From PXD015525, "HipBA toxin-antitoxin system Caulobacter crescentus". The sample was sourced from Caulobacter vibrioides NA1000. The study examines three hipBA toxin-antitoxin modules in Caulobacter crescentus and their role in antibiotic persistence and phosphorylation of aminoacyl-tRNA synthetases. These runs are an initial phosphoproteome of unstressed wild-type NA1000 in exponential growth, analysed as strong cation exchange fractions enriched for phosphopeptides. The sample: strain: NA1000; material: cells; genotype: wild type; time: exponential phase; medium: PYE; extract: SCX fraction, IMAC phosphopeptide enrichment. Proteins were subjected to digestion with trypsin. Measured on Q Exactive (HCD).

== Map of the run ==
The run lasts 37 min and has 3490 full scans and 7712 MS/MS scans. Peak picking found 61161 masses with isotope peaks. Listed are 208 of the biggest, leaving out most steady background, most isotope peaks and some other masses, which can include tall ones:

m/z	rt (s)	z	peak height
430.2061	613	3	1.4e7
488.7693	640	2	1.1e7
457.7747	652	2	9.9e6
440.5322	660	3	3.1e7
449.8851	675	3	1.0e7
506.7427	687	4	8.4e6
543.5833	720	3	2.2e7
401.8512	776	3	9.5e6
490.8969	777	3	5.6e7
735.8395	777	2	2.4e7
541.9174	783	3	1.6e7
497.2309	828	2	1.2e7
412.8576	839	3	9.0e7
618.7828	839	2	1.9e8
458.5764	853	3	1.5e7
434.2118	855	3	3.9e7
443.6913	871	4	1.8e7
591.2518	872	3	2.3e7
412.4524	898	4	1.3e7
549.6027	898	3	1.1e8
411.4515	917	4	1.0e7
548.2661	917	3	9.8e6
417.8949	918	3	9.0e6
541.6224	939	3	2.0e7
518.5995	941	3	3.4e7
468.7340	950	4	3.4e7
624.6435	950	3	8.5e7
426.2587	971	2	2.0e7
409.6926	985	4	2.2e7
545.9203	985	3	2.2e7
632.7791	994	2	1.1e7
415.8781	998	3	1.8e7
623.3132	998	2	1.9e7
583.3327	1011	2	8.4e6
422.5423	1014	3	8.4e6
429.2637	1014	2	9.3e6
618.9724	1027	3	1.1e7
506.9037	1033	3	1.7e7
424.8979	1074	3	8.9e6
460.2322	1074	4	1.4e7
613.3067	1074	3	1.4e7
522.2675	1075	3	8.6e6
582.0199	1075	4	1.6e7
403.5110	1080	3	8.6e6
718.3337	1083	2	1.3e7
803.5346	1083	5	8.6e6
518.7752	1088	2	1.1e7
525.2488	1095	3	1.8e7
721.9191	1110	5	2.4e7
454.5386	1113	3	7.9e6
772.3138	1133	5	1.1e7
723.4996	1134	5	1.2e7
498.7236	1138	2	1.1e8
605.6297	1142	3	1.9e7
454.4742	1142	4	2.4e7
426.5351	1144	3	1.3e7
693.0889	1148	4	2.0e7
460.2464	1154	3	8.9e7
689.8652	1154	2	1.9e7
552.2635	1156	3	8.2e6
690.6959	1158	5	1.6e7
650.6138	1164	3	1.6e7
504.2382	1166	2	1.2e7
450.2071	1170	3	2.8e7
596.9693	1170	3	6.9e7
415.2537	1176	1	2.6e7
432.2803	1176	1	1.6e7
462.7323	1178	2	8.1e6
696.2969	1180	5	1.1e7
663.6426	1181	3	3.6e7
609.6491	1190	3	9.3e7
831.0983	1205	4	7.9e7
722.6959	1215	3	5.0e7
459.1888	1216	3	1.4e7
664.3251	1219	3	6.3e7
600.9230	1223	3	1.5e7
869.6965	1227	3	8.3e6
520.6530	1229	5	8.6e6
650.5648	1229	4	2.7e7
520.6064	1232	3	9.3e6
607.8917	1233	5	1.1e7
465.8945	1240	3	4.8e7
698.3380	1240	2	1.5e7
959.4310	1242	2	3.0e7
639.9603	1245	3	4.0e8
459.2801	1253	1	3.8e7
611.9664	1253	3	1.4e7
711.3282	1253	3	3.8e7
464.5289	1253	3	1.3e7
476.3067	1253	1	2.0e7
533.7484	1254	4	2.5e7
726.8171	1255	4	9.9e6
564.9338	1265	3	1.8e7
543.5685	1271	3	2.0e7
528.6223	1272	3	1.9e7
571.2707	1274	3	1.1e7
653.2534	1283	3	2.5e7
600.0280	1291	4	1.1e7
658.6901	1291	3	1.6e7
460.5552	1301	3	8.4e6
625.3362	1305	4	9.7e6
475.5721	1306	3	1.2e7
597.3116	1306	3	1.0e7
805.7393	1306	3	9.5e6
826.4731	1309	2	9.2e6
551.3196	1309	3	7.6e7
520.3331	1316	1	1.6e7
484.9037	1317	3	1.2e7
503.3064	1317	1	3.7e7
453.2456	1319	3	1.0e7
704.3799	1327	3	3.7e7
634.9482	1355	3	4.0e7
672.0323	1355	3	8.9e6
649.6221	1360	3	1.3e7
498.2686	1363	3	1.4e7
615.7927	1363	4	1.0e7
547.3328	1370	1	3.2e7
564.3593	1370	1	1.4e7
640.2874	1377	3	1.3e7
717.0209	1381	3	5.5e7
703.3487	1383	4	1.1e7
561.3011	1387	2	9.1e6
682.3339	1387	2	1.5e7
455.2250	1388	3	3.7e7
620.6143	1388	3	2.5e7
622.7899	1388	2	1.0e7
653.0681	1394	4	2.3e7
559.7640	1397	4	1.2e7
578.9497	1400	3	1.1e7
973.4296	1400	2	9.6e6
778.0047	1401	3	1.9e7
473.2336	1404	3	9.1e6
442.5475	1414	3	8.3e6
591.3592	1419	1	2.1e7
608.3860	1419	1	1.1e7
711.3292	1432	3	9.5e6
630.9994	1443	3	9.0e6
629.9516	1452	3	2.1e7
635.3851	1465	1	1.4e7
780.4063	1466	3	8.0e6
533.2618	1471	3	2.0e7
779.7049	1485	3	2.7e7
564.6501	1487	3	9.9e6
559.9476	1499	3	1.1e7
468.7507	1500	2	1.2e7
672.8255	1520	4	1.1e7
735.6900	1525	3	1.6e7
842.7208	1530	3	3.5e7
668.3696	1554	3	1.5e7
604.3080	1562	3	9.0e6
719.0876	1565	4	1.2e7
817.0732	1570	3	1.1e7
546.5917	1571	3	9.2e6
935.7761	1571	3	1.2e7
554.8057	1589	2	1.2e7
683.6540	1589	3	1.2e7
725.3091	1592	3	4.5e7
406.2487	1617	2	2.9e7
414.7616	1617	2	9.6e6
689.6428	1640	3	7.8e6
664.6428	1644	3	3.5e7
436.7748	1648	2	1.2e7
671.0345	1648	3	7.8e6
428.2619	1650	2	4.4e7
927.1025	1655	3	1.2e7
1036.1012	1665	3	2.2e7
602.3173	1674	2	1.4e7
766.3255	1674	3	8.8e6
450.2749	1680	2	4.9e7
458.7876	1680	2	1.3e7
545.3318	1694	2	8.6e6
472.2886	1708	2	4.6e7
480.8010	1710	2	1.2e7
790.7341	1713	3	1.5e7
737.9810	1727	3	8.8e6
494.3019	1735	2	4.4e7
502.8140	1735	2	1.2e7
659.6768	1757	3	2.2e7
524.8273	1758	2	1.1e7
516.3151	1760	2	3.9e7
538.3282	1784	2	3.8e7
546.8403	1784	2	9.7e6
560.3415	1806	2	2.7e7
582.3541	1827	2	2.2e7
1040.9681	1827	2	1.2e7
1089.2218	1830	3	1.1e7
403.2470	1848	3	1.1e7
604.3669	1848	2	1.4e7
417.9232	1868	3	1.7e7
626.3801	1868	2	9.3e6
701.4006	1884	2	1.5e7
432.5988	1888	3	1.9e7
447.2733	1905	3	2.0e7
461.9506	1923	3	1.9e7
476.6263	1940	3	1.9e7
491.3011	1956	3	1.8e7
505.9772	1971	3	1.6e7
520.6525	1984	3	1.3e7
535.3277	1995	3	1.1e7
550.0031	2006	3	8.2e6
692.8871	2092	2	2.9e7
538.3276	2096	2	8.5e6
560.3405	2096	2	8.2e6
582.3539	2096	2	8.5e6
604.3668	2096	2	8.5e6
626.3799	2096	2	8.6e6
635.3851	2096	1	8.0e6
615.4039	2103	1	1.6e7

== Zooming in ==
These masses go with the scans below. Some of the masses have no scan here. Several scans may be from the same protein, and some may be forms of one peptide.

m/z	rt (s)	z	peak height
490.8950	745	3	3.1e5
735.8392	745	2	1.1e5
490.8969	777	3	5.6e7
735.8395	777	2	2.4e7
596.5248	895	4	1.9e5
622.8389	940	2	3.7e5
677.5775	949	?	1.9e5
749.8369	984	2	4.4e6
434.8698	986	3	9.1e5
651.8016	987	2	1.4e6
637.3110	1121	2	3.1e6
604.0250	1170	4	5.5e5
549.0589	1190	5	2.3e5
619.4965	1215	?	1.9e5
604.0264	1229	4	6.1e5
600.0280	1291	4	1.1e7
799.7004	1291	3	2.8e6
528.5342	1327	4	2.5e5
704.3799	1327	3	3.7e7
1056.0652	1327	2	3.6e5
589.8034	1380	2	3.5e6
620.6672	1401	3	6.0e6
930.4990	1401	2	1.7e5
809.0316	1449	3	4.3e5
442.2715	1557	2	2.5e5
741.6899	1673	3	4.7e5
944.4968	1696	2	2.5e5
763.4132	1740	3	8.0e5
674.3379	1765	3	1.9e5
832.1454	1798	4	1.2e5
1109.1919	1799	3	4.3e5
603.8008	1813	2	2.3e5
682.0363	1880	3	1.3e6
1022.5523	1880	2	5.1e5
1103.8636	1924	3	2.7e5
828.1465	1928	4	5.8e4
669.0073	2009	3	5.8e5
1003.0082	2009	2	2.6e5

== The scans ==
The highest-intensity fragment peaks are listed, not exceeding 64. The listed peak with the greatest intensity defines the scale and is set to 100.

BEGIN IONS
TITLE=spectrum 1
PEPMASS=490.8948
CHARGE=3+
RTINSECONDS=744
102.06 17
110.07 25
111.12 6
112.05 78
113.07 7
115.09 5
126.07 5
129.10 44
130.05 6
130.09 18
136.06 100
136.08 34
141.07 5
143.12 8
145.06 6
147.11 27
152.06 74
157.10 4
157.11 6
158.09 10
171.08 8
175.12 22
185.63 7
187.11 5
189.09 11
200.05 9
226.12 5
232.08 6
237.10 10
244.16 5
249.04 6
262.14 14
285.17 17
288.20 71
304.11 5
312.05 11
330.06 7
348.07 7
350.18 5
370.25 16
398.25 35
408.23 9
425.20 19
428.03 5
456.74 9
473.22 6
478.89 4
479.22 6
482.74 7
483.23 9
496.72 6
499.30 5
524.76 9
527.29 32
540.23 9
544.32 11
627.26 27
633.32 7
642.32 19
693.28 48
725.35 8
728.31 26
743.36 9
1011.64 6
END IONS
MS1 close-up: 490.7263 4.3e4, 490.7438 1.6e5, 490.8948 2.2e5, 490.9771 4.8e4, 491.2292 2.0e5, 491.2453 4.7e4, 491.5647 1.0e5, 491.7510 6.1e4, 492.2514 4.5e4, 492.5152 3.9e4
Peaks accounted for:
y_1 +K	147.11
y_2 +D	262.14
y_3 +Y	425.20
y_4 +D	540.23
y_5 +S	627.26
y_6 +T	728.31
b_2 +RQ	285.17
b_3 +I	398.25
b_4 +E	527.29
b_5 +D	642.32
b_6 +T	743.36
y_1-18	129.10
y_1-17	130.09
b_6-18	725.35
a_3	370.25
a_4	499.30
int TSD	304.11
E immonium	102.06
Y immonium	136.08
Best hit: RQIEDTTSDYDK, near certain, 99%
Source protein: Chaperonin GroEL (groEL, B8H163)

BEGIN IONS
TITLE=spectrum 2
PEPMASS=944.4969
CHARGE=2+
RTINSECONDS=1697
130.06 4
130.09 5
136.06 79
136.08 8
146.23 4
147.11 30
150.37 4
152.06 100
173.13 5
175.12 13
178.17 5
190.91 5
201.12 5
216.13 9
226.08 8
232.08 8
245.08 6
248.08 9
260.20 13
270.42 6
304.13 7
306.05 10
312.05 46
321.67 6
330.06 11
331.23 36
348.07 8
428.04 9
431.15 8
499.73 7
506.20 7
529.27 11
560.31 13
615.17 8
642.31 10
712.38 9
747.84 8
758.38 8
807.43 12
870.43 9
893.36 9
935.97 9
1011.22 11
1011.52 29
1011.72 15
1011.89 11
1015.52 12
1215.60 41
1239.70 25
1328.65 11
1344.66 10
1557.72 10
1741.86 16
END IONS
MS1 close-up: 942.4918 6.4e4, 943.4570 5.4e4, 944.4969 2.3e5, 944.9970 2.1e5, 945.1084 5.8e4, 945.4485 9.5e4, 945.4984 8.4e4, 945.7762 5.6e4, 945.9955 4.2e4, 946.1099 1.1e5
Peaks accounted for:
y_1 +K	147.11
y_2 +L	260.20
y_3 +A	331.23
y_5 +ND	560.31
y_15^2	807.43
b_9	1015.52
b_11 +AE	1215.60
b_14 +LND	1557.72
b_16 +AL	1741.86
y_1-17	130.09
p-17^2	935.97
Best hit: (+27.99)-FVPGRETTVAELNDALK, long shot, 35%
Source protein: Glyceraldehyde 3-phosphate dehydrogenase (CCNA_03358, A0A0H3CEP3), if the peptide is right

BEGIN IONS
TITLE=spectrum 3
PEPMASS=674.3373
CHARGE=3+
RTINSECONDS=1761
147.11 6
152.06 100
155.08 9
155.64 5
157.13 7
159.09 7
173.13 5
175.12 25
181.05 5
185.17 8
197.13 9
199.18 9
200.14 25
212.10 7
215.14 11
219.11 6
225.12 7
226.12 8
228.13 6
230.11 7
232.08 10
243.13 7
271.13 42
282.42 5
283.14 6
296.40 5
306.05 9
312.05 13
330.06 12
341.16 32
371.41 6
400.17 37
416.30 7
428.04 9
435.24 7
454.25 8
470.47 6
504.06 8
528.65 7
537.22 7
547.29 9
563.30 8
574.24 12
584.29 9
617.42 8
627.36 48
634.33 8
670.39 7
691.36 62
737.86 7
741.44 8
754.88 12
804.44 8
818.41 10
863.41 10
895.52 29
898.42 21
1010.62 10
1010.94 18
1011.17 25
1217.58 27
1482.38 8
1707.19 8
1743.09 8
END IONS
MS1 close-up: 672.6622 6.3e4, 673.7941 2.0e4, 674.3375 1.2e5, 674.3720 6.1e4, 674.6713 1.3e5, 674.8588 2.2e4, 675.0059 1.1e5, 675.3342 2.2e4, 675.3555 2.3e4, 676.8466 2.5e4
Peaks accounted for:
y_1 +R	175.12
y_3 +M(+15.99)I	435.24
y_4 +Q	563.30
y_5 +A	634.33
y_6 +G	691.36
y_7 +L	804.44
y_13^2	754.88
b_2 +(+27.99)-EI	271.13
b_3 +E	400.17
b_5 +LA	584.29
b_10	1217.58
y_6-64	627.36
a_2	243.13
Best hit: (+27.99)-EIELADKFENLGAQM(+15.99)IR, very likely, 85%
Source protein: Chaperonin GroEL (groEL, B8H163)

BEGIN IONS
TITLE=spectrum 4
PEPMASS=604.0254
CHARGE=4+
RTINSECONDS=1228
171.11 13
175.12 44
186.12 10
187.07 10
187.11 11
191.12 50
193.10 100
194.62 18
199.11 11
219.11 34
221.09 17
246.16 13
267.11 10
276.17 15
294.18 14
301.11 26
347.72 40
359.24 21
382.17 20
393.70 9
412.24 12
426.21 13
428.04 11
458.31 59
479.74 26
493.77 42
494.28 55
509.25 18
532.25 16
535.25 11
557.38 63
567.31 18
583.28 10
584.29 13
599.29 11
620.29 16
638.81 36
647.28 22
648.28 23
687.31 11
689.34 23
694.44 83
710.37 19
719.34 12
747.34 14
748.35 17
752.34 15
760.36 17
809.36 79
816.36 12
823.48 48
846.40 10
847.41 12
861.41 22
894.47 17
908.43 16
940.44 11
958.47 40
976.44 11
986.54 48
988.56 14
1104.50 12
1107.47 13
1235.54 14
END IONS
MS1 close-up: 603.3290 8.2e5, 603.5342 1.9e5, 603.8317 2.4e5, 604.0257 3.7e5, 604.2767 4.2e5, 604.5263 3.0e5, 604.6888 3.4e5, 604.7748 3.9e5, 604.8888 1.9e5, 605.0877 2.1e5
Peaks accounted for:
y_4	532.25
y_5 +D	647.28
y_7 +TL	861.41
y_8 +P	958.47
y_8^2	479.74
b_2 +GY	221.09
y_5-64	583.28
y_8-64	894.47
y_8-18	940.44
y_9-17^2	535.25
a_2	193.10
Best hit: GYMTTIHSYTGDQPTLDTM(+15.99)HK, very likely, 90%
Source protein: Glyceraldehyde 3-phosphate dehydrogenase (CCNA_03358, A0A0H3CEP3)
Looks chimeric with: AFYEHVVIAR/2 at m/z 602.83, with y_1 175.12, b_2 219.11, y_2 246.16, y_3 359.24, b_3 382.17, y_4 458.31, y_5 557.38, b_5 648.28, y_6 694.44, b_6 747.34, y_7 823.48, y_8 986.54

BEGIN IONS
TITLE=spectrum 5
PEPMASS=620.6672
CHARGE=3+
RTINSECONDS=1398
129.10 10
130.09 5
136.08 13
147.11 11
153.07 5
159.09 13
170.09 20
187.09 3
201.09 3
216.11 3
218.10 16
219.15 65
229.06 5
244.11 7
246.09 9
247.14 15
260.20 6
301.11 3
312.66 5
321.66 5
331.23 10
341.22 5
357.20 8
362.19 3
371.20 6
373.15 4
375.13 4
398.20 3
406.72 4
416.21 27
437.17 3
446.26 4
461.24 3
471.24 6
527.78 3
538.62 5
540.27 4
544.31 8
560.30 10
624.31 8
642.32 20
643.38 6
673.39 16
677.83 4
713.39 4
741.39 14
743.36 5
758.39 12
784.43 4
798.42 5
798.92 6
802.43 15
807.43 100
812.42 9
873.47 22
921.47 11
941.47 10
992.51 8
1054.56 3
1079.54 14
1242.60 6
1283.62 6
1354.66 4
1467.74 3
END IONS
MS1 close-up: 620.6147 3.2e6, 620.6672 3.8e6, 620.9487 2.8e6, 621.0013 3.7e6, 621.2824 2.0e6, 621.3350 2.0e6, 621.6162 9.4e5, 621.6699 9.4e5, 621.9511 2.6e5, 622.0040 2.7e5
Peaks accounted for:
y_1 +K	147.11
y_2 +L	260.20
y_3 +A	331.23
y_4 +D	446.26
y_5 +N	560.30
y_6 +L	673.39
y_7 +E	802.43
y_8 +A	873.47
y_15^2	807.43
y_15^3	538.62
b_2 +FV	247.14
y_1-18	129.10
y_1-17	130.09
y_15-18^2	798.42
y_15-17^2	798.92
a_2	219.15
int AE	201.09
int NDA	301.11
int PGRETT	642.32
Best hit: FVPGRETTVAELNDALK, near certain, 99%
Source protein: Glyceraldehyde 3-phosphate dehydrogenase (CCNA_03358, A0A0H3CEP3)
Looks chimeric with: NMEGWYSAYDVKPGDK/3 at m/z 620.61, with b_2 246.09, b_3 375.13, y_4 416.21, y_5 544.31, y_6 643.38, y_8 921.47, y_9 992.51, y_10 1079.54, y_11 1242.60

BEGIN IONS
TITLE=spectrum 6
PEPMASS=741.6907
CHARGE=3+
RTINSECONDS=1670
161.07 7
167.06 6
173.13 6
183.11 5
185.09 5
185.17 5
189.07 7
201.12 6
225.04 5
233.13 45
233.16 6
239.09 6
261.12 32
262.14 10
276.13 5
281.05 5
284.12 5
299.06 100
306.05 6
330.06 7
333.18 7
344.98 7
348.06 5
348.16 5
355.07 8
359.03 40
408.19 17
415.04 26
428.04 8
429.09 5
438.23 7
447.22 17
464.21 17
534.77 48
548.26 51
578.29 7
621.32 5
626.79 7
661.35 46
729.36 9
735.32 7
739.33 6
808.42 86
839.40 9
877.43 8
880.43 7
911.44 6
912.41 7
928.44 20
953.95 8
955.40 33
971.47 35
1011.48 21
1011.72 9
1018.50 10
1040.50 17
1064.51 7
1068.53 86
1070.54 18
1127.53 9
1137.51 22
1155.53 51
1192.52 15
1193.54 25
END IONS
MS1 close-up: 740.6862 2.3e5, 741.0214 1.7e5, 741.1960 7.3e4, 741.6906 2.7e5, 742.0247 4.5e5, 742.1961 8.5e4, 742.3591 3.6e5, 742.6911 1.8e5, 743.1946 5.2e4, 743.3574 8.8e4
Peaks accounted for:
y_2 +DK	262.14
y_3 +A	333.18
y_4 +N	447.22
y_5 +T	548.26
y_6 +I	661.35
y_7 +F	808.42
y_8 +Y	971.47
y_9 +P	1068.53
y_9^2	534.77
y_10^2 +S	578.29
y_15^2	880.43
y_16^2 +F	953.95
b_2 +GM	189.07
b_6	735.32
b_8 +GY	955.40
b_10 +LS	1155.53
b_11^2 +P	626.79
b_10-18	1137.51
a_2	161.07
a_10	1127.53
int LS-28	173.13
int LS-18	183.11
int SP	185.09
int LS	201.12
int PY-28	233.13
int PY	261.12
int QF	276.13
int PYF	408.19
Best hit: GMQFDRGYLSPYFITNADK, near certain, 99%
Source protein: Chaperonin GroEL (groEL, B8H163)

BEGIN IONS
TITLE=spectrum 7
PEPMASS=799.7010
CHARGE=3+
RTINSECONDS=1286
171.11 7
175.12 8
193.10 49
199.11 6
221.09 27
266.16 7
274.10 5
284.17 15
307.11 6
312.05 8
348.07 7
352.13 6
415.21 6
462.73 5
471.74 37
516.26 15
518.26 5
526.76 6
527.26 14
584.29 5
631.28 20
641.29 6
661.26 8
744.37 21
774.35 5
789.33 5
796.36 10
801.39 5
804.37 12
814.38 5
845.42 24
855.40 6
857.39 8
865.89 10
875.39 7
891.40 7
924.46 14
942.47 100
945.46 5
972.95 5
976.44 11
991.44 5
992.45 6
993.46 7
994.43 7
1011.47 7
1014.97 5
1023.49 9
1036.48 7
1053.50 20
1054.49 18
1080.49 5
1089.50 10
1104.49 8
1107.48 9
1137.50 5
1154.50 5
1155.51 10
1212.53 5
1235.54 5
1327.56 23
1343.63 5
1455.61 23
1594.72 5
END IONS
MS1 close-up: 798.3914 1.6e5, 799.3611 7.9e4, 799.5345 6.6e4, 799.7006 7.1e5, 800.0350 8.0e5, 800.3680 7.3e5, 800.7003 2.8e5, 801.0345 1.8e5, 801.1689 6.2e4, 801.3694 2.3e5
Compared with scan 4, this peptide measures about 15.99 Da lighter. Shared peaks include scan 4's b_2. Shifted by that mass, divided by the ion's charge: that scan's y_4 to 516.26, y_5 to 631.28, y_7 to 845.42, y_8 to 942.47, y_8^2 to 471.74.
Peaks accounted for:
y_2 +HK	284.17
y_3 +M	415.21
y_4 +T	516.26
y_5 +D	631.28
y_6 +L	744.37
y_7 +T	845.42
y_8 +P	942.47
y_8^2	471.74
y_12	1343.63
y_15^2 +HSY	865.89
y_17^2 +TI	972.95
y_18^2 +T	1023.49
b_2 +GY	221.09
b_3 +M	352.13
b_7	804.37
b_8 +S	891.40
b_10 +YT	1155.51
b_11 +G	1212.53
b_12 +D	1327.56
b_13 +Q	1455.61
y_2-18	266.16
y_8-18	924.46
y_8-18^2	462.73
y_9-17	1053.50
y_9-18^2	526.76
y_9-17^2	527.26
y_15-17^2	857.39
y_18-17^2	1014.97
y_19-17^2	1080.49
b_10-18	1137.50
b_16-17^2	875.39
a_2	193.10
int PT-28	171.11
int PT	199.11
int TGD	274.10
Best hit: GYMTTIHSYTGDQPTLDTMHK, near certain, 99%
Source protein: Glyceraldehyde 3-phosphate dehydrogenase (CCNA_03358, A0A0H3CEP3)

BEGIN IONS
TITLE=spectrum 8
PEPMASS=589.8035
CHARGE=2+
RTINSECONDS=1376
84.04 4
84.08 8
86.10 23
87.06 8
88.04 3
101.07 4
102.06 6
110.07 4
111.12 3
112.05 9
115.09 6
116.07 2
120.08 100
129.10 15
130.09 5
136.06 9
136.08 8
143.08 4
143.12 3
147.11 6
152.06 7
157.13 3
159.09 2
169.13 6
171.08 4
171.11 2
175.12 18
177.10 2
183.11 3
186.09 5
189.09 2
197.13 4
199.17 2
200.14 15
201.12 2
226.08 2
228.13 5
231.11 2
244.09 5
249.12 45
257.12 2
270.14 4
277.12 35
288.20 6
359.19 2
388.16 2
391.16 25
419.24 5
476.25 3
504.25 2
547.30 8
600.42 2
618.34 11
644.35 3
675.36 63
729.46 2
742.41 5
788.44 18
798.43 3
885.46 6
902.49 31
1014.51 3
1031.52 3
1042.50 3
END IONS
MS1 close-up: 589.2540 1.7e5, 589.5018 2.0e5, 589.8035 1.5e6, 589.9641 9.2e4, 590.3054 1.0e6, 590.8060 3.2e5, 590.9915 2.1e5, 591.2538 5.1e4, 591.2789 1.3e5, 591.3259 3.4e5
Peaks accounted for:
y_1 +R	175.12
y_2 +I	288.20
y_3 +M	419.24
y_4 +Q	547.30
y_5 +A	618.34
y_6 +G	675.36
y_7 +L	788.44
y_8 +N	902.49
y_9 +E	1031.52
b_2 +FE	277.12
b_3 +N	391.16
b_4 +L	504.25
y_8-17	885.46
y_9-17	1014.51
a_2	249.12
a_4	476.25
int LG-28	143.12
int LG	171.11
int NL-28	200.14
int EN-18	226.08
int NL	228.13
int EN	244.09
int GAQ	257.12
int GAQM	388.16
E-18 immonium	84.04
L/I immonium	86.10
N immonium	87.06
Q immonium	101.07
E immonium	102.06
F immonium	120.08
Best hit: FENLGAQMIR, near certain, 99%
Source protein: Chaperonin GroEL (groEL, B8H163)

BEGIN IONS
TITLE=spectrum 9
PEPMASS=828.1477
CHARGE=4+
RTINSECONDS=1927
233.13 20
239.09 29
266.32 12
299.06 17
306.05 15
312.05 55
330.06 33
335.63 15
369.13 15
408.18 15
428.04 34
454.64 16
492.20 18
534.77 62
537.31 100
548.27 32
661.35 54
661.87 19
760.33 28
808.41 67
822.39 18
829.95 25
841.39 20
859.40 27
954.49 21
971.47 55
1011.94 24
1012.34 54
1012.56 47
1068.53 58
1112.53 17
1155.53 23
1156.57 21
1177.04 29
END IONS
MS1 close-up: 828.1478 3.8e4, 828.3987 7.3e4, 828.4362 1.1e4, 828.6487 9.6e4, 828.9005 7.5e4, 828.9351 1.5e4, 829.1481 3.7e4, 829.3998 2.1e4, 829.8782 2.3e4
Relative to scan 6, the neutral mass is about 1086.51 Da heavier. Shared peaks include scan 6's y_5, y_6, y_7, y_8, y_9 and y_9^2.
Peaks accounted for:
y_5	548.27
y_6 +I	661.35
y_7 +F	808.41
y_8 +Y	971.47
y_9 +P	1068.53
y_9^2	534.77
b_7	760.33
b_8 +V	859.40
b_8-18	841.39
Best hit: TAETELDVVEGMQFDRGYLSPYFITNADK, very likely, 90%
Source protein: Chaperonin GroEL (groEL, B8H163)

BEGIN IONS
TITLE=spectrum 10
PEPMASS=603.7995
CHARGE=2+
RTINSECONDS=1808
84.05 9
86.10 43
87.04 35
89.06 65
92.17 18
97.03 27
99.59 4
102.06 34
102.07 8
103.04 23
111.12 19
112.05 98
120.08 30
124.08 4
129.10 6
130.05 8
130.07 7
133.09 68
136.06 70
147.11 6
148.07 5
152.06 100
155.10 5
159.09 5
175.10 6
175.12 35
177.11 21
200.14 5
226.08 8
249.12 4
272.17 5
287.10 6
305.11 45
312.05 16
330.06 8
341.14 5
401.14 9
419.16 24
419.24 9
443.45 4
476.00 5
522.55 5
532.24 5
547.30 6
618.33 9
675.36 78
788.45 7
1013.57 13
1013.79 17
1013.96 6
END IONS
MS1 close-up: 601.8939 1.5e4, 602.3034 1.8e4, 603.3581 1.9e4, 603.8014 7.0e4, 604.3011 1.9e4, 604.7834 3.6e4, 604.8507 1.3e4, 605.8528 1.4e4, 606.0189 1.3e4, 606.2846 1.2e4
Relative to scan 8, this peptide measures about 27.99 Da heavier. The peaks in common include that scan's y_1, y_3, y_4, y_5, y_6 and y_7. Moved by the same mass: scan 8's b_2 to 305.11, b_3 to 419.16, b_4 to 532.24.
Peaks accounted for:
y_1 +R	175.12
y_3 +MI	419.24
y_4 +Q	547.30
y_5 +A	618.33
y_6 +G	675.36
y_7 +L	788.45
b_2 +(+27.99)-FE	305.11
b_3 +N	419.16
b_4 +L	532.24
b_2-18	287.10
b_3-18	401.14
a_1	148.07
E-18 immonium	84.05
L/I immonium	86.10
E immonium	102.06
F immonium	120.08
Best hit: (+27.99)-FENLGAQMIR, likely, 75%
Source protein: Chaperonin GroEL (groEL, B8H163), if the peptide is right

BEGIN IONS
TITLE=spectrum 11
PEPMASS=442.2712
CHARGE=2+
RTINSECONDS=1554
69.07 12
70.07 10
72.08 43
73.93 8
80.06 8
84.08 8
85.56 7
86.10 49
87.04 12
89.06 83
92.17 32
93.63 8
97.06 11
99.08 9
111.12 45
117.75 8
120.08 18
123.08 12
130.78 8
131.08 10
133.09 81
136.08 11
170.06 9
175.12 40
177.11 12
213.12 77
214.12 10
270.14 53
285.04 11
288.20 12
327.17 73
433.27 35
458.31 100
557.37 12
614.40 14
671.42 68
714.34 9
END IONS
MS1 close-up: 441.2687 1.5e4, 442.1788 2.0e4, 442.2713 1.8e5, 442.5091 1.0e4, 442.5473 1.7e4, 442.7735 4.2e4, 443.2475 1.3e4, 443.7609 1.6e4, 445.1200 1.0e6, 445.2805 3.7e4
Peaks accounted for:
y_1 +R	175.12
y_2 +I	288.20
y_4 +AV	458.31
y_5 +V	557.37
y_6 +G	614.40
y_7 +G	671.42
b_2 +(+27.99)-LA	213.12
b_3 +G	270.14
b_4 +G	327.17
p-18^2	433.27
int GGV	214.12
V immonium	72.08
L/I immonium	86.10
Best hit: (+27.99)-LAGGVAVIR, very likely, 90%
Source protein: Chaperonin GroEL (groEL, B8H163)

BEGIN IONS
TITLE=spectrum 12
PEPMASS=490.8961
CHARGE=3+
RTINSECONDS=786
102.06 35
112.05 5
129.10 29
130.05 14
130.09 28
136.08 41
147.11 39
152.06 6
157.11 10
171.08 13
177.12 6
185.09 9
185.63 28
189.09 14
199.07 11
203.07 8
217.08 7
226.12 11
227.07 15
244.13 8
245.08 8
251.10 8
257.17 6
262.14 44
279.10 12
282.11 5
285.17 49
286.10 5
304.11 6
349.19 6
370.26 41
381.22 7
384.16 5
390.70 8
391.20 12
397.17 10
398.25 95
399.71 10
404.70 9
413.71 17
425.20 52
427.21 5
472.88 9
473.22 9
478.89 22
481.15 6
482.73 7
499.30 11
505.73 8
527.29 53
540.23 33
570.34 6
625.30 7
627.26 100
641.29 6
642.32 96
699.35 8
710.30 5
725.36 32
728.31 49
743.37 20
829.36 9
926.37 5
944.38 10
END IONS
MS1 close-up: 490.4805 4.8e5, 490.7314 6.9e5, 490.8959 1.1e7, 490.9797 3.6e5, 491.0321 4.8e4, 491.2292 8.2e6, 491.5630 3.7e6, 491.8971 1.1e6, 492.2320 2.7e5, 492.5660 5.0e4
The same precursor as scan 1. Shared peaks include scan 1's b_5, b_6, y_1, y_2, y_3, y_4, y_5 and y_6.
Peaks accounted for:
y_1 +K	147.11
y_2 +D	262.14
y_3 +Y	425.20
y_4 +D	540.23
y_5 +S	627.26
y_6 +T	728.31
y_7 +T	829.36
y_8 +D	944.38
b_2 +RQ	285.17
b_3 +I	398.25
b_4 +E	527.29
b_5 +D	642.32
b_6 +T	743.37
y_1-18	129.10
y_1-17	130.09
y_2-18	244.13
y_6-18	710.30
y_8-18	926.37
b_3-17	381.22
b_5-17	625.30
b_6-18	725.36
b_7-18^2	413.71
a_2	257.17
a_3	370.26
a_4	499.30
int TS-18	171.08
int TS	189.09
int DT-18	199.07
int SD	203.07
int DT	217.08
int ED-18	227.07
int ED	245.08
int DY-28	251.10
int DY	279.10
int TSD-18	286.10
int TSD	304.11
int SDYD	481.15
E immonium	102.06
Y immonium	136.08
Best hit: RQIEDTTSDYDK, near certain, 99%
Source protein: Chaperonin GroEL (groEL, B8H163)

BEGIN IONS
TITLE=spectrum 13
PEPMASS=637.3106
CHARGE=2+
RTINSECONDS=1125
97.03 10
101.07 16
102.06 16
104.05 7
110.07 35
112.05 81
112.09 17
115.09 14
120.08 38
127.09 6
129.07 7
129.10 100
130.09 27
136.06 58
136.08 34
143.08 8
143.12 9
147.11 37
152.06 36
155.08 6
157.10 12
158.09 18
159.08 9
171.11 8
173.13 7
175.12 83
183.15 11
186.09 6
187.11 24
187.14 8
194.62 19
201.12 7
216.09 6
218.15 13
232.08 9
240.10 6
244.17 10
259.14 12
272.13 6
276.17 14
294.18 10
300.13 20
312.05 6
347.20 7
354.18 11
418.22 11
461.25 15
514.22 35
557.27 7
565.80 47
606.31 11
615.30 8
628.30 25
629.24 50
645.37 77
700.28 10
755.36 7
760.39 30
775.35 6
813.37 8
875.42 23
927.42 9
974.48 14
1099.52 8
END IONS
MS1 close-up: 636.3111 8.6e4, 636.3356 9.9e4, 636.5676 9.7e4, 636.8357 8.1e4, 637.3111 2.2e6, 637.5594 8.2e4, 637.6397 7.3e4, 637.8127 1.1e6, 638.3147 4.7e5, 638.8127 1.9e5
Peaks accounted for:
y_1 +R	175.12
y_2 +T	276.17
y_3 +A	347.20
y_4 +N	461.25
y_6 +AL	645.37
y_7 +D	760.39
y_8 +D	875.42
y_9 +V	974.48
y_10^2 +R	565.80
b_2 +(+27.99)-DR	300.13
b_4 +VD	514.22
b_6 +DA	700.28
b_7 +L	813.37
b_8 +N	927.42
y_1-17	158.09
y_2-17	259.14
a_2	272.13
p-18^2	628.30
R-17 immonium	112.09
Best hit: (+27.99)-DRVDDALNATR, very likely, 85%
Source protein: Chaperonin GroEL (groEL, B8H163)

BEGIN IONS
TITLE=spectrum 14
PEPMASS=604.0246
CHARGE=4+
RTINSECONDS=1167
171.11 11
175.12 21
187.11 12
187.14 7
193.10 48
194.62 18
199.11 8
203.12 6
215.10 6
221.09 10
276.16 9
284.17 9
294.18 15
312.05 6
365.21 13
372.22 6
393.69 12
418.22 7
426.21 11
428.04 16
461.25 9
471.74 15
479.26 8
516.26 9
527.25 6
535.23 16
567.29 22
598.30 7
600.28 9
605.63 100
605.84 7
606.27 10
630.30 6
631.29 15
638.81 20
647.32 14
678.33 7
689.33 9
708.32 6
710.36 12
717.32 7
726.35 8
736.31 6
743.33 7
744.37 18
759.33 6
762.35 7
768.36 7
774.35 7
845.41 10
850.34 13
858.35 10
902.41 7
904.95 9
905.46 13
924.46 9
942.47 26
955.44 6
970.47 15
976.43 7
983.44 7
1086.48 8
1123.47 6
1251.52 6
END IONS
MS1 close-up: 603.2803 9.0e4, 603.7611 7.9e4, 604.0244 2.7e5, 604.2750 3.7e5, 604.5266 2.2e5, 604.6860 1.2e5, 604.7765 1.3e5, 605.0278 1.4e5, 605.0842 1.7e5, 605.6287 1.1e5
Compared with scan 7, this peptide measures about 15.99 Da heavier. The peaks in common include that scan's b_2, y_2, y_4, y_5, y_6, y_7, y_8 and y_8^2.
Peaks accounted for:
y_2 +HK	284.17
y_4 +TM	516.26
y_5 +D	631.29
y_6 +L	744.37
y_7 +T	845.41
y_8 +P	942.47
y_8^2	471.74
b_2 +GY	221.09
b_13^2	736.31
y_6-18	726.35
y_8-18	924.46
y_9-17^2	527.25
a_2	193.10
Best hit: GYM(+15.99)TTIHSYTGDQPTLDTMHK, very likely, 90%
Source protein: Glyceraldehyde 3-phosphate dehydrogenase (CCNA_03358, A0A0H3CEP3)

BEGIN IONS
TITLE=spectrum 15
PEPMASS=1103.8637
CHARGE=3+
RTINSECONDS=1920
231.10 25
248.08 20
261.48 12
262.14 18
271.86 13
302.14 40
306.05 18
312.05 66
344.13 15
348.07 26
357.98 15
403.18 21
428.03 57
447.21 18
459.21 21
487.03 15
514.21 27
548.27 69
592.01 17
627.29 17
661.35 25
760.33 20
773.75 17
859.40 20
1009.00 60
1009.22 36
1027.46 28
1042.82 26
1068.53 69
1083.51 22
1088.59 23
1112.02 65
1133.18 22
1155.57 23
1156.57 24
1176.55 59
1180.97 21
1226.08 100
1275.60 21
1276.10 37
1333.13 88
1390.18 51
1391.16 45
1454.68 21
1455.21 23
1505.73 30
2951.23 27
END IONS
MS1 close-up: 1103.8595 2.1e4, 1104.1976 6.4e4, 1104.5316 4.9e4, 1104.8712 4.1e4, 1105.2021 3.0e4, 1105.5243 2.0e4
The same neutral mass as scan 9, at another charge and at about the same time. Recurring here: that scan's b_7, b_8, y_5, y_6 and y_9.
Peaks accounted for:
y_2 +DK	262.14
y_4 +NA	447.21
y_5 +T	548.27
y_6 +I	661.35
y_9 +PYF	1068.53
y_10 +S	1155.57
y_18^2	1083.51
y_19^2 +G	1112.02
y_20^2 +E	1176.55
y_21^2 +V	1226.08
y_23^2 +DV	1333.13
b_3 +TAE	302.14
b_4 +T	403.18
b_7 +ELD	760.33
b_8 +V	859.40
y_17-18^2	1009.00
b_5-18	514.21
b_6-18	627.29
int ET	231.10
int TELD	459.21
y_10+i	1156.57
Best hit: TAETELDVVEGMQFDRGYLSPYFITNADK, near certain, 98%
Source protein: Chaperonin GroEL (groEL, B8H163)

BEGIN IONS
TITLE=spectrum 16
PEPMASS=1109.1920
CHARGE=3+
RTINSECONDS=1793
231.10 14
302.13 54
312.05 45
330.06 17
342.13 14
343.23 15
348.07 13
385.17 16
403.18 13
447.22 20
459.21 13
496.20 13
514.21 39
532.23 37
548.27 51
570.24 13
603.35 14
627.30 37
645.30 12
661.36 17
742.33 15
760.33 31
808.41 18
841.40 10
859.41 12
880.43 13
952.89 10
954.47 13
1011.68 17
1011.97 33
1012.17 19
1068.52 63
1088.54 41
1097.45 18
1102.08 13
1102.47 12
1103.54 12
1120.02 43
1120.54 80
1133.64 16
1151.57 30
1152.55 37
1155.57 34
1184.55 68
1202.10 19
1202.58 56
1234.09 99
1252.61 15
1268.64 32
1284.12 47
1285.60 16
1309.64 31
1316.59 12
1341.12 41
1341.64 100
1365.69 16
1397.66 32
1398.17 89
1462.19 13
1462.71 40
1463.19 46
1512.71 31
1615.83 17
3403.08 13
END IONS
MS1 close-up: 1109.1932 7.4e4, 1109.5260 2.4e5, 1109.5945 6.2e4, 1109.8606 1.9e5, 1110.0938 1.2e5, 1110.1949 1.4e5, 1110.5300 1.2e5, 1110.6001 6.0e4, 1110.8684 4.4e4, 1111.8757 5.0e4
Relative to scan 15, this peptide measures about 15.98 Da heavier. The peaks in common include that scan's b_4, b_7, b_8, y_4, y_5, y_6, y_9 and y_10. Shifted by that mass, divided by the ion's charge: that scan's y_19^2 to 1120.02, y_20^2 to 1184.55, y_21^2 to 1234.09, y_23^2 to 1341.12.
Peaks accounted for:
y_4	447.22
y_5 +T	548.27
y_6 +I	661.36
y_7 +F	808.41
y_9 +PY	1068.52
y_10 +S	1155.57
y_11 +L	1268.64
y_15^2	880.43
y_19^2	1120.02
y_20^2 +E	1184.55
y_21^2 +V	1234.09
y_23^2 +DV	1341.12
y_24^2 +L	1397.66
y_25^2 +E	1462.19
y_26^2 +T	1512.71
b_3 +TAE	302.13
b_4 +T	403.18
b_5 +E	532.23
b_6 +L	645.30
b_7 +D	760.33
b_8 +V	859.41
y_8-17	954.47
y_20-64^2	1152.55
b_4-18	385.17
b_5-18	514.21
b_6-18	627.30
b_7-18	742.33
b_8-18	841.40
p-17^3	1103.54
int ET	231.10
int TELD	459.21
y_24^2+i	1398.17
Best hit: TAETELDVVEGM(+15.99)QFDRGYLSPYFITNADK, near certain, 98%
Source protein: Chaperonin GroEL (groEL, B8H163)

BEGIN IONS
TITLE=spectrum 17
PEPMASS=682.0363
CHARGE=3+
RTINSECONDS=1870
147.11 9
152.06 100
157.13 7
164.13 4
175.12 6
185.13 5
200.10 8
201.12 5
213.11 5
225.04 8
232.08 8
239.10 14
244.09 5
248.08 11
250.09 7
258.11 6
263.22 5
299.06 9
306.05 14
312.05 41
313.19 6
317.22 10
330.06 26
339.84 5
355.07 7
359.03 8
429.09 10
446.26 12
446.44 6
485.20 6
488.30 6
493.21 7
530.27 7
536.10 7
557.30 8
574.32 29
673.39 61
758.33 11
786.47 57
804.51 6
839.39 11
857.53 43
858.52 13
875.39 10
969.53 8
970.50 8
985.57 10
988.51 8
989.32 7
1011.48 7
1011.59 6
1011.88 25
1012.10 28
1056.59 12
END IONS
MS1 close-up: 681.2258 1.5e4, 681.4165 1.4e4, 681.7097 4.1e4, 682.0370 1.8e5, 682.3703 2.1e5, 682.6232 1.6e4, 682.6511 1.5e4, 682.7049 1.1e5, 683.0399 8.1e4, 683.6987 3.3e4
Peaks accounted for:
y_1 +K	147.11
y_3 +GL	317.22
y_4 +E	446.26
y_5 +Q	574.32
y_6 +V	673.39
y_7 +I	786.47
y_9 +QA	985.57
y_10 +A	1056.59
b_3 +AGD	244.09
b_11	988.51
y_5-17	557.30
b_6-18	485.20
b_9-18	758.33
b_11-18	970.50
int LAQ	313.19
Best hit: AGDGTTTATVLAQAIVQEGLK, very likely, 90%
Source protein: Chaperonin GroEL (groEL, B8H163)

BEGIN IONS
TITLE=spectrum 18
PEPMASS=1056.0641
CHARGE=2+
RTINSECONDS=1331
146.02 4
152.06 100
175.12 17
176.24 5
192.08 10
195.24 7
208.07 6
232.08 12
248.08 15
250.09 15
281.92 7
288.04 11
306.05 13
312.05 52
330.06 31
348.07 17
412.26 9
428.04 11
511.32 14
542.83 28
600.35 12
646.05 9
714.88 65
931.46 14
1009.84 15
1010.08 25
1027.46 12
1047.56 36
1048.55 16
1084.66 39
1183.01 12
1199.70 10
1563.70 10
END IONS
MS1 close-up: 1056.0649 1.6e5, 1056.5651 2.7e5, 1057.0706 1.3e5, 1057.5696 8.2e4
Peaks accounted for:
y_1 +R	175.12
y_10	1084.66
y_10^2	542.83
y_11 +D	1199.70
y_11^2	600.35
y_13^2 +ND	714.88
b_5	412.26
b_6 +V	511.32
b_11	1027.46
p-17^2	1047.56
Best hit: ALAGVVGDNDDQTAGIAIVRR, very likely, 90%
Source protein: Chaperonin GroEL (groEL, B8H163)

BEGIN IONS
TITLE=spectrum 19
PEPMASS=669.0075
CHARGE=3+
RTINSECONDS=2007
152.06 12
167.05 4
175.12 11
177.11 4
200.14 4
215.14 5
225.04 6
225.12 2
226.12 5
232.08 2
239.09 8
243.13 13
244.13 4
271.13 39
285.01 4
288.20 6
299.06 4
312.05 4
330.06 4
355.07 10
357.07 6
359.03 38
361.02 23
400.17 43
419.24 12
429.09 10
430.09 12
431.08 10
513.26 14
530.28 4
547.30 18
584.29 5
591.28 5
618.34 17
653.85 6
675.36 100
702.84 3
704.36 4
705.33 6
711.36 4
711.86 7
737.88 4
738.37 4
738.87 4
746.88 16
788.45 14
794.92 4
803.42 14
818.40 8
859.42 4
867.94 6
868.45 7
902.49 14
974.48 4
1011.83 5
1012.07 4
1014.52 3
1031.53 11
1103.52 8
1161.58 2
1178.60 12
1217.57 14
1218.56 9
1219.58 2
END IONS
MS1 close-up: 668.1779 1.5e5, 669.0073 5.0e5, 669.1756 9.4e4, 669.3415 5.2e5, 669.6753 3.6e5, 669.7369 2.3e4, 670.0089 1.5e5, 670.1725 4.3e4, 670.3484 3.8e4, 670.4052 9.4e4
Against scan 3, the neutral mass is about 15.99 Da lighter. Recurring here: scan 3's b_2, b_3, b_5, b_10 and y_1. Moved by the same mass: scan 3's y_3 to 419.24, y_4 to 547.30, y_5 to 618.34, y_6 to 675.36, y_7 to 788.45.
Peaks accounted for:
y_1 +R	175.12
y_2 +I	288.20
y_3 +M	419.24
y_4 +Q	547.30
y_5 +A	618.34
y_6 +G	675.36
y_7 +L	788.45
y_8 +N	902.49
y_9 +E	1031.53
y_10 +F	1178.60
y_11^2 +K	653.85
y_12^2 +D	711.36
y_13^2 +A	746.88
y_14^2 +L	803.42
y_15^2 +E	867.94
b_2 +(+27.99)-EI	271.13
b_3 +E	400.17
b_4 +L	513.26
b_5 +A	584.29
b_8 +DKF	974.48
b_9 +E	1103.52
b_10 +N	1217.57
y_4-17	530.28
y_10-17	1161.58
y_13-18^2	737.88
y_13-17^2	738.37
y_14-17^2	794.92
a_2	243.13
int DK	244.13
y_13-17^2+i	738.87
y_15^2+i	868.45
Best hit: (+27.99)-EIELADKFENLGAQMIR, very likely, 90%
Source protein: Chaperonin GroEL (groEL, B8H163)

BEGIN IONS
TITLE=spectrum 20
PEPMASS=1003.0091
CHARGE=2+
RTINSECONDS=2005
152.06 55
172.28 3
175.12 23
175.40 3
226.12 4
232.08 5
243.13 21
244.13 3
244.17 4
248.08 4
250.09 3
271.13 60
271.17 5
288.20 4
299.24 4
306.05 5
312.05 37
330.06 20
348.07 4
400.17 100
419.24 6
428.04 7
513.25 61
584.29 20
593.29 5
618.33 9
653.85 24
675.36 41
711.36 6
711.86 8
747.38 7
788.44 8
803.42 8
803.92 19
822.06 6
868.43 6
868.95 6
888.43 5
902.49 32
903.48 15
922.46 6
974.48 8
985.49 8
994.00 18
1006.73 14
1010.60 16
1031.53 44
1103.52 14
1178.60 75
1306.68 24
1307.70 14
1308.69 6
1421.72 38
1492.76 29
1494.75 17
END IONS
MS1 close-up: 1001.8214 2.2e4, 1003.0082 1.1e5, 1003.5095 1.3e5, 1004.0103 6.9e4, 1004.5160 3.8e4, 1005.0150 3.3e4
The same neutral mass as scan 19, in a different charge state and at about the same time. The peaks in common include scan 19's y_6, y_7, y_8, y_9, y_10, y_11^2, y_12^2 and y_14^2.
Peaks accounted for:
y_1 +R	175.12
y_2 +I	288.20
y_3 +M	419.24
y_5 +AQ	618.33
y_6 +G	675.36
y_7 +L	788.44
y_8 +N	902.49
y_9 +E	1031.53
y_10 +F	1178.60
y_11 +K	1306.68
y_11^2	653.85
y_12 +D	1421.72
y_12^2	711.36
y_13 +A	1492.76
y_14^2 +L	803.42
b_2 +(+27.99)-EI	271.13
b_3 +E	400.17
b_4 +L	513.25
b_5 +A	584.29
b_8 +DKF	974.48
b_9 +E	1103.52
y_2-17	271.17
a_2	243.13
p-18^2	994.00
int DK	244.13
y_12^2+i	711.86
Best hit: (+27.99)-EIELADKFENLGAQMIR, very likely, 90%
Source protein: Chaperonin GroEL (groEL, B8H163)

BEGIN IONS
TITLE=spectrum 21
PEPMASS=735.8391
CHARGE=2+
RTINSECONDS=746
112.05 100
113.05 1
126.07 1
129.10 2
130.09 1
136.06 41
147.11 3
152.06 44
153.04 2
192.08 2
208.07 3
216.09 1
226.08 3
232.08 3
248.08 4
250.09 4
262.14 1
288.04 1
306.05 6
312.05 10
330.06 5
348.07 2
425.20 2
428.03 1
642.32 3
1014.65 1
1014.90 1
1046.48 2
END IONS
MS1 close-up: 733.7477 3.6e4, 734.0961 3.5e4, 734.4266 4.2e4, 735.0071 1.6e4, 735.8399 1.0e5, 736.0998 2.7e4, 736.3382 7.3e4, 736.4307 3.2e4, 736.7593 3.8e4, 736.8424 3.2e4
The same neutral mass as scan 1, in a different charge state and at about the same time. The peaks in common include scan 1's b_5, y_1, y_2 and y_3.
Peaks accounted for:
y_1 +K	147.11
y_2 +D	262.14
y_3 +Y	425.20
b_5	642.32
b_9	1046.48
y_1-18	129.10
y_1-17	130.09
Best hit: RQIEDTTSDYDK, very likely, 90%
Source protein: Chaperonin GroEL (groEL, B8H163)

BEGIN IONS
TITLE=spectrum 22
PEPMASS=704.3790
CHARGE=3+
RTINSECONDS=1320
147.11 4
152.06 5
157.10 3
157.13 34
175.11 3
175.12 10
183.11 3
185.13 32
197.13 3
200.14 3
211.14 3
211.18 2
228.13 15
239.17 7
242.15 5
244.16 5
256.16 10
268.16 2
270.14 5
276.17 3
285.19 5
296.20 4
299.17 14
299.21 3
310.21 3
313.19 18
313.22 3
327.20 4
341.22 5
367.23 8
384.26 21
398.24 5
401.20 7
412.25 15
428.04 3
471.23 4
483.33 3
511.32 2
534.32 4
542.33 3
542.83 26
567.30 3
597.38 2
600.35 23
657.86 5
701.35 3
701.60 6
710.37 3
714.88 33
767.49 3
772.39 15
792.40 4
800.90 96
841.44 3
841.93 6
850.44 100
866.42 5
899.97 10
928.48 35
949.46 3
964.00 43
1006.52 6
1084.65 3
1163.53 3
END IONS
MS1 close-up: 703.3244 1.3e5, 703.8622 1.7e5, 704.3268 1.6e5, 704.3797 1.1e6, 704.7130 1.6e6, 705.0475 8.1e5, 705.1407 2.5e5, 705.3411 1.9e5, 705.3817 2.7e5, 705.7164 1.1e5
Same neutral mass as scan 18, in a different charge state and at about the same time. The peaks in common include scan 18's b_5, b_6, y_1, y_10, y_10^2, y_11^2 and y_13^2.
Peaks accounted for:
y_1 +R	175.12
y_10	1084.65
y_10^2	542.83
y_11^2 +D	600.35
y_12^2 +D	657.86
y_13^2 +N	714.88
y_14^2 +D	772.39
y_15^2 +G	800.90
y_16^2 +V	850.44
y_17^2 +V	899.97
y_18^2 +G	928.48
y_19^2 +A	964.00
b_2 +AL	185.13
b_3 +A	256.16
b_4 +G	313.19
b_5 +V	412.25
b_6 +V	511.32
y_5-17	597.38
y_7-17	767.49
y_10-17^2	534.32
y_15-17^2	792.40
y_16-18^2	841.44
y_16-17^2	841.93
a_2	157.13
a_4	285.19
a_5	384.26
a_6	483.33
int GV	157.10
int AGV	228.13
int LAG	242.15
int AGVV	327.20
int LAGV	341.22
Best hit: ALAGVVGDNDDQTAGIAIVRR, near certain, 99%
Source protein: Chaperonin GroEL (groEL, B8H163)

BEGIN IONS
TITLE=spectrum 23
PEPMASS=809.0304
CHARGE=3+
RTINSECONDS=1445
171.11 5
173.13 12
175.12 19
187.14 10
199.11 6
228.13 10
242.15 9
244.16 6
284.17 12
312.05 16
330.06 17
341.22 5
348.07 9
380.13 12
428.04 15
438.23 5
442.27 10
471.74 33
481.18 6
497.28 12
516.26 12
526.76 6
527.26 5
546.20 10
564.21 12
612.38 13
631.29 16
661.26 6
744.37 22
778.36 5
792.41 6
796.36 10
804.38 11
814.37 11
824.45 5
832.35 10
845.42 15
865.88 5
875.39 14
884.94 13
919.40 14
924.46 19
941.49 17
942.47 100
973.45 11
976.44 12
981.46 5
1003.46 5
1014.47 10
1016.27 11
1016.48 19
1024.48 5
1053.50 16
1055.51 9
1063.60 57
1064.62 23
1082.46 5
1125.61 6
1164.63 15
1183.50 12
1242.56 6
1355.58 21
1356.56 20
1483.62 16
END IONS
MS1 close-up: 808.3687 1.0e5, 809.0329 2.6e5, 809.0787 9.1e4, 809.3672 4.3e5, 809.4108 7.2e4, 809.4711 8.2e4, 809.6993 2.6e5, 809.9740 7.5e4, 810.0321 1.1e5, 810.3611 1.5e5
Against scan 7, this peptide measures about 27.99 Da heavier. Shared peaks include that scan's y_2, y_4, y_5, y_6, y_7, y_8, y_8^2 and y_15^2. Shifted by that mass: scan 7's b_3 to 380.13, b_8 to 919.40, b_10 to 1183.50, b_12 to 1355.58, b_13 to 1483.62.
Peaks accounted for:
y_2 +HK	284.17
y_4 +TM	516.26
y_5 +D	631.29
y_6 +L	744.37
y_7 +T	845.42
y_8 +P	942.47
y_8^2	471.74
y_11 +GDQ	1242.56
y_15^2	865.88
b_3 +(+27.99)-GYM	380.13
b_4 +T	481.18
b_8	919.40
b_9 +Y	1082.46
b_10 +T	1183.50
b_12 +GD	1355.58
b_13 +Q	1483.62
y_8-18	924.46
y_9-17	1053.50
y_9-18^2	526.76
y_9-17^2	527.26
y_18-18^2	1014.47
b_5-18	564.21
b_15-18^2	832.35
int PT-28	171.11
int PT	199.11
Best hit: (+27.99)-GYMTTIHSYTGDQPTLDTMHK, very likely, 90%
Source protein: Glyceraldehyde 3-phosphate dehydrogenase (CCNA_03358, A0A0H3CEP3)

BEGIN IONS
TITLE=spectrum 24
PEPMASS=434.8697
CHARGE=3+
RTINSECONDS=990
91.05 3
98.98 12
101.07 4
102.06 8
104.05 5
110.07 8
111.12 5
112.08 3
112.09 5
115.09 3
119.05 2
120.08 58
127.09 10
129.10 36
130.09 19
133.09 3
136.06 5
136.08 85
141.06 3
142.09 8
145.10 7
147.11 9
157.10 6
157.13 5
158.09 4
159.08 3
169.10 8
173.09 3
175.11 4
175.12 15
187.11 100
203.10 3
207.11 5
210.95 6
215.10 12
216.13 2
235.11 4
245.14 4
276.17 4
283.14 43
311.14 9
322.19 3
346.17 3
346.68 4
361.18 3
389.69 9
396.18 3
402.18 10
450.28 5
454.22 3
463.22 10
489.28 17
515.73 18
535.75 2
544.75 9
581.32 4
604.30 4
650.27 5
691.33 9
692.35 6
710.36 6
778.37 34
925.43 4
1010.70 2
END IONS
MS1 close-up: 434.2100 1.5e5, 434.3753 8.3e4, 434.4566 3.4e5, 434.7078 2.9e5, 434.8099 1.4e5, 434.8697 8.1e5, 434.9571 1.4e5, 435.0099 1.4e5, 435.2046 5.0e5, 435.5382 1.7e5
Peaks accounted for:
y_1 +K	147.11
y_4 +ARD	489.28
y_4^2	245.14
y_5 +D	604.30
y_6 +S	691.33
y_6^2	346.17
y_7 +S	778.37
y_7^2	389.69
y_8 +F	925.43
y_8^2	463.22
y_9^2 +Y	544.75
b_2 +DV	215.10
y_1-18	129.10
y_1-17	130.09
y_8-18^2	454.22
y_9-18^2	535.75
a_2	187.11
int FS-28	207.11
int FS	235.11
int YF-28	283.14
int YF	311.14
R-17 immonium	112.09
F immonium	120.08
Y immonium	136.08
Best hit: DVYFSSDARDK, near certain, 99%
Source protein: Chaperonin GroEL (groEL, B8H163)

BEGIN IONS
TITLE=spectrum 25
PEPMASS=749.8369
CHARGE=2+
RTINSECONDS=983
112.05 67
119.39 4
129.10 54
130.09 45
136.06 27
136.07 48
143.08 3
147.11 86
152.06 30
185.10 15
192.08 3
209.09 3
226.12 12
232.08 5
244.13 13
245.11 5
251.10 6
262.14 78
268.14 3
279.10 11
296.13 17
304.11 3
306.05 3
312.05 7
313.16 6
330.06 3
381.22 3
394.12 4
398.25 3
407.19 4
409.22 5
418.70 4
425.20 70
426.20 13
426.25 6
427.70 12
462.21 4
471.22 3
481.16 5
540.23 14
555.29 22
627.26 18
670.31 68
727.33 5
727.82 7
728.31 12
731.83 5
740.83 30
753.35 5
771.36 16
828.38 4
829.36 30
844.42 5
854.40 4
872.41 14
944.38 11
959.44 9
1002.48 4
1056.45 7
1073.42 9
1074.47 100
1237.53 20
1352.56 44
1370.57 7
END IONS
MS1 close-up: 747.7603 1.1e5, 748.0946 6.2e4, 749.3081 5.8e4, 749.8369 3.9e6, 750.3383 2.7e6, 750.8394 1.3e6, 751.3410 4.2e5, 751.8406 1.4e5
Compared with scan 12, the neutral mass is about 27.99 Da heavier. The peaks in common include scan 12's y_1, y_2, y_3, y_4, y_5, y_6, y_7 and y_8. Moved by the same mass: that scan's b_2 to 313.16, b_3 to 426.25, b_4 to 555.29, b_5 to 670.31, b_6 to 771.36.
Peaks accounted for:
y_1 +K	147.11
y_2 +D	262.14
y_3 +Y	425.20
y_4 +D	540.23
y_5 +S	627.26
y_6 +T	728.31
y_7 +T	829.36
y_8 +D	944.38
y_9 +E	1073.42
b_1 +(+27.99)-R	185.10
b_2 +Q	313.16
b_3 +I	426.25
b_4 +E	555.29
b_5 +D	670.31
b_6 +T	771.36
b_7 +T	872.41
b_8 +S	959.44
b_9 +D	1074.47
b_10 +Y	1237.53
b_11 +D	1352.56
y_1-18	129.10
y_1-17	130.09
y_2-18	244.13
y_2-17	245.11
y_3-18	407.19
b_2-17	296.13
b_3-17	409.22
b_6-18	753.35
b_7-18	854.40
b_7-18^2	427.70
b_8-18^2	471.22
b_9-18	1056.45
a_3	398.25
a_7	844.42
p-18^2	740.83
int DY-28	251.10
int DY	279.10
int TSD	304.11
int DYD	394.12
int SDYD	481.16
Y immonium	136.07
Best hit: (+27.99)-RQIEDTTSDYDK, very likely, 85%
Source protein: Chaperonin GroEL (groEL, B8H163)

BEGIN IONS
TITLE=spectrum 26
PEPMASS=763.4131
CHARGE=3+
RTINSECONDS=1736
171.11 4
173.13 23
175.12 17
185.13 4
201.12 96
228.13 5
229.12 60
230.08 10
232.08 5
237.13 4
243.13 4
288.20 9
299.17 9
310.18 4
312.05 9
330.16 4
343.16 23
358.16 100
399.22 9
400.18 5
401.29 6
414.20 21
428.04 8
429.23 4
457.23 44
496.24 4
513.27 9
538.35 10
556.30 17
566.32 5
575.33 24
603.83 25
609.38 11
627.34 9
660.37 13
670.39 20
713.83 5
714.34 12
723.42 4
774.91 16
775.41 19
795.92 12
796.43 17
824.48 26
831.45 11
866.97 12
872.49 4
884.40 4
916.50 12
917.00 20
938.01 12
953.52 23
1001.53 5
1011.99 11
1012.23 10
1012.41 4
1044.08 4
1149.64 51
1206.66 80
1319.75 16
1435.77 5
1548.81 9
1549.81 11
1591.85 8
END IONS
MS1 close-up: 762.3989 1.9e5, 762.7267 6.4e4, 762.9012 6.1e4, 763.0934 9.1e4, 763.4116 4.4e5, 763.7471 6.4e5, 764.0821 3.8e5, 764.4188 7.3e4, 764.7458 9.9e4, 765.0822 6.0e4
Peaks accounted for:
y_1 +R	175.12
y_2 +L	288.20
y_3 +L	401.29
y_4 +H	538.35
y_5 +A	609.38
y_6 +N	723.42
y_7 +T	824.48
y_8 +E	953.52
y_10 +PV	1149.64
y_10^2	575.33
y_11 +G	1206.66
y_11^2	603.83
y_12 +L	1319.75
y_12^2	660.37
y_14 +ND	1548.81
y_14^2	774.91
y_15^2 +I	831.45
y_16^2 +A	866.97
y_17^2 +V	916.50
b_2 +DI	229.12
b_3 +E	358.16
b_4 +V	457.23
b_5 +V	556.30
b_6 +A	627.34
y_10-18^2	566.32
a_2	201.12
a_3	330.16
a_4	429.23
int VA	171.11
int AI	185.13
int IN	228.13
int ND	230.08
int IE	243.13
int AIN	299.17
int IND	343.16
int EVVA	399.22
int NDLG	400.18
int AIND	414.20
y_14^2+i	775.41
y_17^2+i	917.00
y_14+i	1549.81
Best hit: DIEVVAINDLGPVETNAHLLR, near certain, 99%
Source protein: Glyceraldehyde 3-phosphate dehydrogenase (CCNA_03358, A0A0H3CEP3)

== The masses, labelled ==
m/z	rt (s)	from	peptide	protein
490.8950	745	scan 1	RQIEDTTSDYDK	groEL
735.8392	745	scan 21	RQIEDTTSDYDK	groEL
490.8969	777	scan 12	RQIEDTTSDYDK	groEL
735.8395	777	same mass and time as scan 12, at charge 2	RQIEDTTSDYDK	groEL
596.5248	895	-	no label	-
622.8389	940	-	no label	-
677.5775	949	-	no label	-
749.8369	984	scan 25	(+27.99)-RQIEDTTSDYDK	groEL
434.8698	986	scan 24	DVYFSSDARDK	groEL
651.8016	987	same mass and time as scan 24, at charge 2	DVYFSSDARDK	groEL
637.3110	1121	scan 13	(+27.99)-DRVDDALNATR	groEL
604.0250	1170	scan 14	GYM(+15.99)TTIHSYTGDQPTLDTMHK	Glyceraldehyde 3-phosphate dehydrogenase (A0A0H3CEP3)
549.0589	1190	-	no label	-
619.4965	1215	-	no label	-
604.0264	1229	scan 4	GYMTTIHSYTGDQPTLDTM(+15.99)HK	Glyceraldehyde 3-phosphate dehydrogenase (A0A0H3CEP3)
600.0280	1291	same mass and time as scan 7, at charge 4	GYMTTIHSYTGDQPTLDTMHK	Glyceraldehyde 3-phosphate dehydrogenase (A0A0H3CEP3)
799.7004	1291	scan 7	GYMTTIHSYTGDQPTLDTMHK	Glyceraldehyde 3-phosphate dehydrogenase (A0A0H3CEP3)
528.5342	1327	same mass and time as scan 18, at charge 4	ALAGVVGDNDDQTAGIAIVRR	groEL
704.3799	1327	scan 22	ALAGVVGDNDDQTAGIAIVRR	groEL
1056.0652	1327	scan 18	ALAGVVGDNDDQTAGIAIVRR	groEL
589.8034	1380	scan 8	FENLGAQMIR	groEL
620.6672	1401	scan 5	FVPGRETTVAELNDALK	Glyceraldehyde 3-phosphate dehydrogenase (A0A0H3CEP3)
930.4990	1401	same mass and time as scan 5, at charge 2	FVPGRETTVAELNDALK	Glyceraldehyde 3-phosphate dehydrogenase (A0A0H3CEP3)
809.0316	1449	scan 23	(+27.99)-GYMTTIHSYTGDQPTLDTMHK	Glyceraldehyde 3-phosphate dehydrogenase (A0A0H3CEP3)
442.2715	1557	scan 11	(+27.99)-LAGGVAVIR	groEL
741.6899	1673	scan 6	GMQFDRGYLSPYFITNADK	groEL
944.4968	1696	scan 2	(+27.99)-FVPGRETTVAELNDALK (only a guess)	Glyceraldehyde 3-phosphate dehydrogenase (A0A0H3CEP3), if the peptide is right
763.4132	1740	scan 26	DIEVVAINDLGPVETNAHLLR	Glyceraldehyde 3-phosphate dehydrogenase (A0A0H3CEP3)
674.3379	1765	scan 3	(+27.99)-EIELADKFENLGAQM(+15.99)IR	groEL
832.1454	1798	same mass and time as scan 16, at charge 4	TAETELDVVEGM(+15.99)QFDRGYLSPYFITNADK	groEL
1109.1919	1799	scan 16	TAETELDVVEGM(+15.99)QFDRGYLSPYFITNADK	groEL
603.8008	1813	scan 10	(+27.99)-FENLGAQMIR (uncertain)	groEL, if the peptide is right
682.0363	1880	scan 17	AGDGTTTATVLAQAIVQEGLK	groEL
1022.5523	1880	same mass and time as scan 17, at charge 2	AGDGTTTATVLAQAIVQEGLK	groEL
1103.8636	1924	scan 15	TAETELDVVEGMQFDRGYLSPYFITNADK	groEL
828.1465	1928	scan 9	TAETELDVVEGMQFDRGYLSPYFITNADK	groEL
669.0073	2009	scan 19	(+27.99)-EIELADKFENLGAQMIR	groEL
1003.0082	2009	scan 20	(+27.99)-EIELADKFENLGAQMIR	groEL

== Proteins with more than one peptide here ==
- Scans 1, 3, 6, 8, 9, 11, 12, 13, 15, 16, 17, 18, 19, 20, 21, 22, 24 and 25: 10 peptides of Chaperonin GroEL (groEL, B8H163). These scans cover residues 5-15, 59-75, 85-105, 182-210, 351-362, 372-380, 394-404 and 425-445 of its 547 residues. Scan 10 may belong here too.
- Scans 4, 5, 7, 14, 23 and 26: 3 peptides of Glyceraldehyde 3-phosphate dehydrogenase (CCNA_03358, A0A0H3CEP3). These scans cover residues 28-48, 174-194 and 247-263 of its 335 residues. Scan 2 may belong here too.